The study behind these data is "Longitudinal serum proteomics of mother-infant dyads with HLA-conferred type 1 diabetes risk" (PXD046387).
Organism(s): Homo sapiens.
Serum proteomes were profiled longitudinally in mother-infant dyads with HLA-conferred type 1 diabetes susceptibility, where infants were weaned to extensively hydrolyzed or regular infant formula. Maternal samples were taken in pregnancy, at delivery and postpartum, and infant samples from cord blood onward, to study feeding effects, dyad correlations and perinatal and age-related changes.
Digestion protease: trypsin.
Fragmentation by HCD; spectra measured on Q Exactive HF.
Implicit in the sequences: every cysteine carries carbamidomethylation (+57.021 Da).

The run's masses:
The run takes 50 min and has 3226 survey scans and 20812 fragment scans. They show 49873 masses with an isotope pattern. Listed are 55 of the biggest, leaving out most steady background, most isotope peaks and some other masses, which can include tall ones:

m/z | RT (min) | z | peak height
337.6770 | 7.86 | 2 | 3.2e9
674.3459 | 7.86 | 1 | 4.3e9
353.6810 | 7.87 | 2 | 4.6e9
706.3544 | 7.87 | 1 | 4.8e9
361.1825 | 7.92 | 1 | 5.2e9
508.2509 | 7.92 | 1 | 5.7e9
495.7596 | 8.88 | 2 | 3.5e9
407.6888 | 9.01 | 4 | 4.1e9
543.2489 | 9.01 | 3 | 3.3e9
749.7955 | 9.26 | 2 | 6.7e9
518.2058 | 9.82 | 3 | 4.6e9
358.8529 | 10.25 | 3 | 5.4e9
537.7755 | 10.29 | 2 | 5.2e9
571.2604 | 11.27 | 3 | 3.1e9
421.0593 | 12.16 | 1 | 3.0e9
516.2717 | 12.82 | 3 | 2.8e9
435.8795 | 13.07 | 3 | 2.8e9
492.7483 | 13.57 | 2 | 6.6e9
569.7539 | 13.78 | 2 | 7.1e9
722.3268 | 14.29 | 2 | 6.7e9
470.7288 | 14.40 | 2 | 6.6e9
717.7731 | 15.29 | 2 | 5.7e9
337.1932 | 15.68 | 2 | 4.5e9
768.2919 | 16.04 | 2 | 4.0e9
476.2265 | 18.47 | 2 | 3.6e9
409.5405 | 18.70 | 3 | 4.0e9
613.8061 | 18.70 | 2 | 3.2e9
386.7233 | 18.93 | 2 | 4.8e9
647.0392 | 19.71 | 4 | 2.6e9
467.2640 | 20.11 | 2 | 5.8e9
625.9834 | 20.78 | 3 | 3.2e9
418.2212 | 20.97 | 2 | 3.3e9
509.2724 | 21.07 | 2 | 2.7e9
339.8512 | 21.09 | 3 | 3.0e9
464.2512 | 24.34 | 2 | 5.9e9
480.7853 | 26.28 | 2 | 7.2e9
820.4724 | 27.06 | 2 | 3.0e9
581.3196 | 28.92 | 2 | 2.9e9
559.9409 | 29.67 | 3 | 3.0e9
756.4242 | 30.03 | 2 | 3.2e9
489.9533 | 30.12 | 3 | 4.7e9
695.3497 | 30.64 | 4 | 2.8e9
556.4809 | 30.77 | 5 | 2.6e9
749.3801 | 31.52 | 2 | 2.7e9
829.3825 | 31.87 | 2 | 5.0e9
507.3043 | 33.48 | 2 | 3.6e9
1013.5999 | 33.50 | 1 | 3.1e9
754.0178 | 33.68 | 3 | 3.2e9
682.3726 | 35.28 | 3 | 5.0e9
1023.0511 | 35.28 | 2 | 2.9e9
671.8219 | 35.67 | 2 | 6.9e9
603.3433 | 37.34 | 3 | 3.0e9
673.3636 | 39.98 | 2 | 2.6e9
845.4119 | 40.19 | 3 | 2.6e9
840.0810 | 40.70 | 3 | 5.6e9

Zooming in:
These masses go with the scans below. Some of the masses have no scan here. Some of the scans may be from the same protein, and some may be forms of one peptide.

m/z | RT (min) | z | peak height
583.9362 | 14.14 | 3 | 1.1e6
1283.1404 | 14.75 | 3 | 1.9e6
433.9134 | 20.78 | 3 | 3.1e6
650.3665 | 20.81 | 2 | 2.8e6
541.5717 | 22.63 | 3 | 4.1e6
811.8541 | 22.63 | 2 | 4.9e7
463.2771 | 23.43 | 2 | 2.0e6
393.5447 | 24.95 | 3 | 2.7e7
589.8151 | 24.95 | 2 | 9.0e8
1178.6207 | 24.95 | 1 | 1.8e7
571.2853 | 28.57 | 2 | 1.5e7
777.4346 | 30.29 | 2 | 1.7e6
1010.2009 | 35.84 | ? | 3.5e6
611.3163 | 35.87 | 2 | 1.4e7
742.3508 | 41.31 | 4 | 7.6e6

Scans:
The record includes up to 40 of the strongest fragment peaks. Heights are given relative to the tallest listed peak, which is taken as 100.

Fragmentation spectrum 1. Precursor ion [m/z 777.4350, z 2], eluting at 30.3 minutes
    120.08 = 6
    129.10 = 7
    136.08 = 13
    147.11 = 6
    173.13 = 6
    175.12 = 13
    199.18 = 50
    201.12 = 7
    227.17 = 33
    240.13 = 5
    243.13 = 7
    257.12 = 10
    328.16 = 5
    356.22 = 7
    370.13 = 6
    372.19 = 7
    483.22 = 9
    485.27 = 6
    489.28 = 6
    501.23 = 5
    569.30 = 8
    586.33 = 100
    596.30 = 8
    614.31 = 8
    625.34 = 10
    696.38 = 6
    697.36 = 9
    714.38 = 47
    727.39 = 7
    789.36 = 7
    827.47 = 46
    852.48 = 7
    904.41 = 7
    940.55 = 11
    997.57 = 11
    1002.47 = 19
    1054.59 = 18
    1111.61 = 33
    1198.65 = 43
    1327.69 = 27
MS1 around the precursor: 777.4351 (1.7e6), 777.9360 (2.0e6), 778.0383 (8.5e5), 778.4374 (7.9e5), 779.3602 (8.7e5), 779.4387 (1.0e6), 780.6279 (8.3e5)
ID: LVETGGGLIQPGGSLR
Conf.: 99%
Fragment ions: [(175.12, "y1"), (489.28, "y5"), (586.33, "y6"), (714.38, "y7"), (827.47, "y8"), (940.55, "y9"), (997.57, "y10"), (1054.59, "y11"), (1111.61, "y12"), (614.31, "b7"), (727.39, "b8"), (569.30, "y6-NH3"), (696.38, "y7-H2O"), (697.36, "y7-NH3"), (596.30, "b7-H2O"), (173.13, "int SL-CO"), (199.18, "int LI-CO"), (201.12, "int SL"), (227.17, "int LI")]

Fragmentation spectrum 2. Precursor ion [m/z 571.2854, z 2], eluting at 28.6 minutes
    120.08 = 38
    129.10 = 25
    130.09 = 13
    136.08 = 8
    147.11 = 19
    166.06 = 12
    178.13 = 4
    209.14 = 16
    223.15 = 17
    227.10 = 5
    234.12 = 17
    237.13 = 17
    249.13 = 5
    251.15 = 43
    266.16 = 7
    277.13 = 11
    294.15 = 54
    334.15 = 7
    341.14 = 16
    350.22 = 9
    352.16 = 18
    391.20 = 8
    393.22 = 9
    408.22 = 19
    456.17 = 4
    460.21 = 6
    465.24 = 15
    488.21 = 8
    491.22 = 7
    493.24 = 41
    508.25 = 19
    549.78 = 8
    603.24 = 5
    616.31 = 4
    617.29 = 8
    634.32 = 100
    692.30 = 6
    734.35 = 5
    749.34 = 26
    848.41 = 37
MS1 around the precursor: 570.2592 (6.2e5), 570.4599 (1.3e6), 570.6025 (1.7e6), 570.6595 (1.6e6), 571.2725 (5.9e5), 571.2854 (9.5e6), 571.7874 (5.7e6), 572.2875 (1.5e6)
ID: [Carbamyl]-LHVDPENFK
Conf.: 85%
Other possibilities: anything else 15%
Fragment ions: [(147.11, "y1"), (408.22, "y3"), (634.32, "y5"), (749.34, "y6"), (848.41, "y7"), (493.24, "y8^2+"), (294.15, "b2"), (393.22, "b3"), (508.25, "b4"), (734.35, "b6"), (130.09, "y1-NH3"), (391.20, "y3-NH3"), (616.31, "y5-H2O"), (617.29, "y5-NH3"), (129.10, "a1"), (266.16, "a2"), (209.14, "int HV-CO"), (227.10, "int PE"), (237.13, "int HV"), (341.14, "int PEN"), (352.16, "int HVD"), (456.17, "int DPEN"), (488.21, "int PENF"), (120.08, "immonium F")]

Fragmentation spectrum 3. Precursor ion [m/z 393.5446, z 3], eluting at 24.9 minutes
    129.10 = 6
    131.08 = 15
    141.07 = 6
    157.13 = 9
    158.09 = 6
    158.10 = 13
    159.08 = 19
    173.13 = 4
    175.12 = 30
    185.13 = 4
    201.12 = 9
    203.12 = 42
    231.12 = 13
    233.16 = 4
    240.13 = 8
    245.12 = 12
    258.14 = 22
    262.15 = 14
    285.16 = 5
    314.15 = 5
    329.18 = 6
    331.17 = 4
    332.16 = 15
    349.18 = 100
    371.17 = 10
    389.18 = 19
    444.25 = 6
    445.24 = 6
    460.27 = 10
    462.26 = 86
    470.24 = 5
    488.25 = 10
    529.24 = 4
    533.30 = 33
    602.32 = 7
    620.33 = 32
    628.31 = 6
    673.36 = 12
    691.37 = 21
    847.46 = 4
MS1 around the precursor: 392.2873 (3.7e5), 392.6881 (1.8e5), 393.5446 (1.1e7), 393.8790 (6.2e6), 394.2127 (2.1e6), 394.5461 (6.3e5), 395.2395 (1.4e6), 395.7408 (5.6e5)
ID: MVTGVASALSSR
Conf.: 99%
Fragment ions: [(175.12, "y1"), (262.15, "y2"), (349.18, "y3"), (462.26, "y4"), (533.30, "y5"), (620.33, "y6"), (691.37, "y7"), (847.46, "y9"), (231.12, "b2"), (389.18, "b4"), (488.25, "b5"), (158.09, "y1-NH3"), (245.12, "y2-NH3"), (331.17, "y3-H2O"), (444.25, "y4-H2O"), (445.24, "y4-NH3"), (602.32, "y6-H2O"), (673.36, "y7-H2O"), (371.17, "b4-H2O"), (470.24, "b5-H2O"), (628.31, "b7-H2O"), (203.12, "a2"), (131.08, "int TG-CO"), (141.07, "int TG-H2O"), (157.13, "int AL-CO"), (159.08, "int TG"), (173.13, "int VT-CO"), (185.13, "int AL"), (201.12, "int VT"), (240.13, "int VTG-H2O"), (258.14, "int VTG"), (329.18, "int TGVA")]

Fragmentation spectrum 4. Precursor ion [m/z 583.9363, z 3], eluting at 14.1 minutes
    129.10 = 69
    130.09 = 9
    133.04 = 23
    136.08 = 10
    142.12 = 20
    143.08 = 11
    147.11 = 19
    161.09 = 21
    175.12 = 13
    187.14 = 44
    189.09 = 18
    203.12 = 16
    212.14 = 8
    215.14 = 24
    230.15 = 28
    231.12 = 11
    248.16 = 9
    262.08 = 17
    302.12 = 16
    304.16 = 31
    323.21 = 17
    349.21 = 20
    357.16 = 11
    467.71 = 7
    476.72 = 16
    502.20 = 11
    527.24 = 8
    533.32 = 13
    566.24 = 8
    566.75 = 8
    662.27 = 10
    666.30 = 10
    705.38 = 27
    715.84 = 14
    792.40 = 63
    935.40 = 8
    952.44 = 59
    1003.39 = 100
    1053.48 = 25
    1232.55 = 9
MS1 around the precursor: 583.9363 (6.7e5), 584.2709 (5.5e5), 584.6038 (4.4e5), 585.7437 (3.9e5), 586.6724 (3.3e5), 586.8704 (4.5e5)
ID: TSMVVTKPEDNEDER
Conf.: 99%
Fragment ions: [(175.12, "y1"), (304.16, "y2"), (662.27, "y5"), (1003.39, "y8"), (502.20, "y8^2+"), (566.24, "y9^2+"), (1232.55, "y10"), (715.84, "y12^2+"), (189.09, "b2"), (666.30, "b12^2+"), (302.12, "b3-H2O"), (161.09, "a2"), (566.75, "y9^2+ iso1")]

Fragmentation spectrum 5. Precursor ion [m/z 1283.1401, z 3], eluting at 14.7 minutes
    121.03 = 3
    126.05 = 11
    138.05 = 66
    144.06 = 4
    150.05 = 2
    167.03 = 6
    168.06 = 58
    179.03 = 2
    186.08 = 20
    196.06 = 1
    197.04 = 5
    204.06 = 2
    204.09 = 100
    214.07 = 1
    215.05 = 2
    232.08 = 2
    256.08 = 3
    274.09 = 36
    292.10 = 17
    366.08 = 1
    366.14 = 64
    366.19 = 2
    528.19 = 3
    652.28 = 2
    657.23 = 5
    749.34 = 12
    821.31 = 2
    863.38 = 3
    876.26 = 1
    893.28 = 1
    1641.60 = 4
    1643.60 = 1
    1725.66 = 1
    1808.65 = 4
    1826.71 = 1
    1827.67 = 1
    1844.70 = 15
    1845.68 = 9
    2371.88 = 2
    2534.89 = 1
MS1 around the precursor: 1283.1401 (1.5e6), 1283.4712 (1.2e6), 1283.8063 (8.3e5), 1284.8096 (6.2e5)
ID: N[Glycan:HexNAc4Hex5NeuAc2]CCNTENPPGCYR as its M+1 isotope
Conf.: 90%
Fragment ions: [(652.28, "y5"), (749.34, "y6"), (863.38, "y7"), (893.28, "b7"), (876.26, "b7-NH3"), (138.05, "HexNAc fragment"), (144.06, "HexNAc fragment"), (168.06, "HexNAc-2H2O"), (186.08, "HexNAc-H2O"), (204.09, "HexNAc"), (274.09, "NeuAc-H2O"), (292.10, "NeuAc"), (366.14, "HexHexNAc"), (528.19, "Hex2HexNAc"), (657.23, "HexHexNAcNeuAc"), (821.31, "Y0^2+"), (1641.60, "Y0"), (1844.70, "Y1"), (2371.88, "Y4")]

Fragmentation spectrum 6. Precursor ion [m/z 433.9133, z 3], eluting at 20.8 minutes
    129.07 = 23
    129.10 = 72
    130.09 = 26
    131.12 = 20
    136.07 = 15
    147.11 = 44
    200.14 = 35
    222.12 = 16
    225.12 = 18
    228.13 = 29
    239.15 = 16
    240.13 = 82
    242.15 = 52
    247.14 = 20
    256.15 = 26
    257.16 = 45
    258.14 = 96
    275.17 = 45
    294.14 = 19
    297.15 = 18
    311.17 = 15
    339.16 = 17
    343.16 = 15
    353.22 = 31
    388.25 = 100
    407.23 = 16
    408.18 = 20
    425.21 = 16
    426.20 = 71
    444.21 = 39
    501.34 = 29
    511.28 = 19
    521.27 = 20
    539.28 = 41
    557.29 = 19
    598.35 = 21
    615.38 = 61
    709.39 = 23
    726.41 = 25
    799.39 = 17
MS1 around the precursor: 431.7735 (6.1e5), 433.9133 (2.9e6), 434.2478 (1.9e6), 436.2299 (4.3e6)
ID: EKGEIQNILQK
Conf.: 99%
Fragment ions: [(147.11, "y1"), (275.17, "y2"), (388.25, "y3"), (501.34, "y4"), (615.38, "y5"), (258.14, "b2"), (444.21, "b4"), (557.29, "b5"), (799.39, "b7"), (129.10, "y1-H2O"), (130.09, "y1-NH3"), (257.16, "y2-H2O"), (598.35, "y5-NH3"), (726.41, "y6-NH3"), (240.13, "b2-H2O"), (297.15, "b3-H2O"), (426.20, "b4-H2O"), (539.28, "b5-H2O"), (200.14, "int NI-CO"), (228.13, "int NI"), (242.15, "int IQ")]

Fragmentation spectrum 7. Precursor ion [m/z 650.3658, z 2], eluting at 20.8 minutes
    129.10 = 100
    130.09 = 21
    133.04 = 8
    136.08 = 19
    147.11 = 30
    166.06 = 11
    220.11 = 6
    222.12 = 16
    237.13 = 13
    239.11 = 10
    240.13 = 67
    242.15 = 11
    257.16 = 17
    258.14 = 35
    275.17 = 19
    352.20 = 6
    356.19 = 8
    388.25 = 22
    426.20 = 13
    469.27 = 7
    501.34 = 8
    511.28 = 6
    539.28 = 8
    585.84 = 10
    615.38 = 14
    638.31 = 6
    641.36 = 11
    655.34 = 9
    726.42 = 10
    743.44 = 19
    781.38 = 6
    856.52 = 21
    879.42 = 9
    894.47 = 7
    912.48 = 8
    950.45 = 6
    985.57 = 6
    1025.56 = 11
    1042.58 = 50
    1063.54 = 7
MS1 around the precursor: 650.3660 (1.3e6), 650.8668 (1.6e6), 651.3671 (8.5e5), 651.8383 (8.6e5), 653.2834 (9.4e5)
The same neutral mass as scan 6, at another charge and at about the same time. The peaks in common include that scan's b2, y1, y2, y3, y4 and y5.
ID: EKGEIQNILQK
Conf.: 99%
Fragment ions: [(147.11, "y1"), (275.17, "y2"), (388.25, "y3"), (501.34, "y4"), (615.38, "y5"), (743.44, "y6"), (856.52, "y7"), (985.57, "y8"), (1042.58, "y9"), (585.84, "y10^2+"), (258.14, "b2"), (912.48, "b8"), (1025.56, "b9"), (129.10, "y1-H2O"), (130.09, "y1-NH3"), (257.16, "y2-H2O"), (726.42, "y6-NH3"), (240.13, "b2-H2O"), (426.20, "b4-H2O"), (539.28, "b5-H2O"), (781.38, "b7-H2O"), (894.47, "b8-H2O"), (641.36, "parent-H2O^2+"), (242.15, "int IQ"), (356.19, "int IQN"), (469.27, "int IQNI")]

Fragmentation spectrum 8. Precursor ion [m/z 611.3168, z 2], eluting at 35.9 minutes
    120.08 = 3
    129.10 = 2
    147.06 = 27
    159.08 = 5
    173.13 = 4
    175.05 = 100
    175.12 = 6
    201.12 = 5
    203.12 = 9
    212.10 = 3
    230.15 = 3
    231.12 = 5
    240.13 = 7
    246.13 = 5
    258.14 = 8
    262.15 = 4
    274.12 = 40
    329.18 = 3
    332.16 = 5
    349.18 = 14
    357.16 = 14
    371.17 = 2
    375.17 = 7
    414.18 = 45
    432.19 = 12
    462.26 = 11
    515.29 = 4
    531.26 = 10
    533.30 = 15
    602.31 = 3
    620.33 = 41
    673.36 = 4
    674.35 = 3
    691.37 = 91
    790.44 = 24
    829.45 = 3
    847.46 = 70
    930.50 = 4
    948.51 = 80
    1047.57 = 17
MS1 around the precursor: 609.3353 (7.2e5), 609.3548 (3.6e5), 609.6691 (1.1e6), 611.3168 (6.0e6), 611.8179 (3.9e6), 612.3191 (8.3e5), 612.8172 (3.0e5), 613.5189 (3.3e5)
Relative to scan 3, the neutral mass is about 43.01 Da heavier. Shared peaks include scan 3's y1, y2, y3, y4, y5, y6, y7 and y9. Shifted by that mass: scan 3's b2 to 274.12, b4 to 432.19, b5 to 531.26.
ID: [Carbamyl]-MVTGVASALSSR
Conf.: 90%
Fragment ions: [(175.12, "y1"), (262.15, "y2"), (349.18, "y3"), (462.26, "y4"), (533.30, "y5"), (620.33, "y6"), (691.37, "y7"), (790.44, "y8"), (847.46, "y9"), (948.51, "y10"), (1047.57, "y11"), (175.05, "b1"), (274.12, "b2"), (375.17, "b3"), (432.19, "b4"), (531.26, "b5"), (332.16, "y3-NH3"), (515.29, "y5-H2O"), (673.36, "y7-H2O"), (829.45, "y9-H2O"), (930.50, "y10-H2O"), (357.16, "b3-H2O"), (414.18, "b4-H2O"), (147.06, "a1"), (246.13, "a2"), (159.08, "int TG"), (173.13, "int VT-CO"), (201.12, "int VT"), (240.13, "int VTG-H2O"), (258.14, "int VTG")]

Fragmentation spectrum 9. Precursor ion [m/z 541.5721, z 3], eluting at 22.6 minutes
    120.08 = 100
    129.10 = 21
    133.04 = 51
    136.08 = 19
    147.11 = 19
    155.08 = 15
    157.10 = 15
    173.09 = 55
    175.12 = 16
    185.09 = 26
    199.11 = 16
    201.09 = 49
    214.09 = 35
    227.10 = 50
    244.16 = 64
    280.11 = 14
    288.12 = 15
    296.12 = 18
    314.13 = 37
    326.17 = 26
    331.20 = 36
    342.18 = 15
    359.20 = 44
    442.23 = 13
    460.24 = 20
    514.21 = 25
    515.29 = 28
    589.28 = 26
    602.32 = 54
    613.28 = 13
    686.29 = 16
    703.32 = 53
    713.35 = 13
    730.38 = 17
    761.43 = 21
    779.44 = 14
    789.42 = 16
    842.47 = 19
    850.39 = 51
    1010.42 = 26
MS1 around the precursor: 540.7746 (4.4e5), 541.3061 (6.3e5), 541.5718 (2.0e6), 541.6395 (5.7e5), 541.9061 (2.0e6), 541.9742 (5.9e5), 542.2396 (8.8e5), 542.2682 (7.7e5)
ID: AESPEVCFNEESPK
Conf.: 99%
Fragment ions: [(147.11, "y1"), (244.16, "y2"), (331.20, "y3"), (460.24, "y4"), (589.28, "y5"), (703.32, "y6"), (850.39, "y7"), (1010.42, "y8"), (201.09, "b2"), (288.12, "b3"), (514.21, "b5"), (613.28, "b6"), (129.10, "y1-H2O"), (157.10, "y3-H2O^2+"), (442.23, "y4-H2O"), (686.29, "y6-NH3"), (173.09, "a2"), (185.09, "int SP"), (199.11, "int PE-CO"), (227.10, "int PE"), (296.12, "int ESP-H2O"), (314.13, "int ESP"), (326.17, "int PEV"), (120.08, "immonium F"), (133.04, "immonium C(cam)")]

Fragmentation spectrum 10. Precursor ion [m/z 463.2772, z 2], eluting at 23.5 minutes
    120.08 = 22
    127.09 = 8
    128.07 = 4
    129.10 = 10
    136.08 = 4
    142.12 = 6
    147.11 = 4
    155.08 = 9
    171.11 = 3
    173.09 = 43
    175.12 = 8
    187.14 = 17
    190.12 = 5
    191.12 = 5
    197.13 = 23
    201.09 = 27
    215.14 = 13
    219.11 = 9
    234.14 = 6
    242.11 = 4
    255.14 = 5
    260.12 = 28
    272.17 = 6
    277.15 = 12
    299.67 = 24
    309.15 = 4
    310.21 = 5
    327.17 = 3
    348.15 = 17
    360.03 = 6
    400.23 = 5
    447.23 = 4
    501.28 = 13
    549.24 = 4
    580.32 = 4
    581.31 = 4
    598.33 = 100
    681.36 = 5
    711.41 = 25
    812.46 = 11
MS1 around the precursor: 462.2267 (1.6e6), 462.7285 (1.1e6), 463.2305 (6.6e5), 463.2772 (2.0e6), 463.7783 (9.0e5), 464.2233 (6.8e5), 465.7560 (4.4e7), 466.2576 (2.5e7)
ID: LTLPTQPR
Conf.: 99%
Fragment ions: [(175.12, "y1"), (272.17, "y2"), (400.23, "y3"), (501.28, "y4"), (598.33, "y5"), (299.67, "y5^2+"), (711.41, "y6"), (812.46, "y7"), (215.14, "b2"), (255.14, "y2-NH3"), (580.32, "y5-H2O"), (581.31, "y5-NH3"), (197.13, "b2-H2O"), (310.21, "b3-H2O"), (187.14, "a2"), (309.15, "int PTQ-H2O"), (327.17, "int PTQ")]

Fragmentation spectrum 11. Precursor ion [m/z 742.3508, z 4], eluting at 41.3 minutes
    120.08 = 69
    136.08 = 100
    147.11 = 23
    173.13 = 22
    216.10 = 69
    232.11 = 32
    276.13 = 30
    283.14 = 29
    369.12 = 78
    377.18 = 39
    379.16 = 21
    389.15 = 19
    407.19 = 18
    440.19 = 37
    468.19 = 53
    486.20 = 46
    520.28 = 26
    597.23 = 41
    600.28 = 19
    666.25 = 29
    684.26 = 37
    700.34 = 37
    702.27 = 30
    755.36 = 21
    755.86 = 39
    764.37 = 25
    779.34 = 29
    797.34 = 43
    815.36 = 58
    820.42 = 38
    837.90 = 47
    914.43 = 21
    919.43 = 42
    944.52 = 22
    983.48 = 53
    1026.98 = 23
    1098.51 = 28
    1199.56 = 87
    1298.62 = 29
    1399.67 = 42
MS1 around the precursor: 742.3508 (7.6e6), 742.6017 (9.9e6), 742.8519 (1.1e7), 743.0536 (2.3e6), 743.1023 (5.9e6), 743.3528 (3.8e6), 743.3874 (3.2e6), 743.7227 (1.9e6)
ID: EPCVESLVSQYFQTVTDYGKDLMEK
Conf.: 99%
Fragment ions: [(147.11, "y1"), (407.19, "y3"), (520.28, "y4"), (820.42, "y7"), (983.48, "y8"), (1098.51, "y9"), (1199.56, "y10"), (600.28, "y10^2+"), (1298.62, "y11"), (1399.67, "y12"), (700.34, "y12^2+"), (764.37, "y13^2+"), (837.90, "y14^2+"), (919.43, "y15^2+"), (1026.98, "y17^2+"), (486.20, "b4"), (702.27, "b6"), (815.36, "b7"), (914.43, "b8"), (755.36, "y13-H2O^2+"), (755.86, "y13-NH3^2+"), (369.12, "b3-H2O"), (468.19, "b4-H2O"), (597.23, "b5-H2O"), (684.26, "b6-H2O"), (797.34, "b7-H2O"), (216.10, "int SQ"), (377.18, "int FQT"), (379.16, "int SQY"), (389.15, "int CVE"), (120.08, "immonium F"), (136.08, "immonium Y")]

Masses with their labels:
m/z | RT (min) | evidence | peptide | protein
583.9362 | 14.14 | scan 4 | TSMVVTKPEDNEDER | ITIH3
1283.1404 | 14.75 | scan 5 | N[Glycan:HexNAc4Hex5NeuAc2]CCNTENPPGCYR as its M+1 isotope | AFM
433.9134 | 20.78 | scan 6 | EKGEIQNILQK | KLKB1
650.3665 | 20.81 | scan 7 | EKGEIQNILQK | KLKB1
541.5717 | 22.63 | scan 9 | AESPEVCFNEESPK | AFM
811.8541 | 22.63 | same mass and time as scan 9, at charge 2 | AESPEVCFNEESPK | AFM
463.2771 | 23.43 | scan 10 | LTLPTQPR | AFM
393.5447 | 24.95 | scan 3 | MVTGVASALSSR | HBG2 (or a close relative)
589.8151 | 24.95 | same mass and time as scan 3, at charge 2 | MVTGVASALSSR | HBG2 (or a close relative)
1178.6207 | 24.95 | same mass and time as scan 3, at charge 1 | MVTGVASALSSR | HBG2 (or a close relative)
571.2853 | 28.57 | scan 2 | [Carbamyl]-LHVDPENFK | HBG2 (or a close relative)
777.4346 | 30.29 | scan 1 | LVETGGGLIQPGGSLR | Immunoglobulin alpha-2 heavy chain (P0DOX2) (or a close relative)
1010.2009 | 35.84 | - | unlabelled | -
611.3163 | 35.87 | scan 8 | [Carbamyl]-MVTGVASALSSR | HBG2 (or a close relative)
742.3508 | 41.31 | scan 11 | EPCVESLVSQYFQTVTDYGKDLMEK | APOA2

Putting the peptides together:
- Scans 2, 3 and 8: 2 peptides of Hemoglobin subunit gamma-2 (HBG2, P69892). These scans cover residues 97-105 and 134-145 of its 147 residues. 1 of the peptides could also come from a close relative.
- Scans 5, 9 and 10: 3 peptides of Afamin (AFM, P43652). These scans cover residues 20-27, 383-395 and 583-596 of its 599 residues.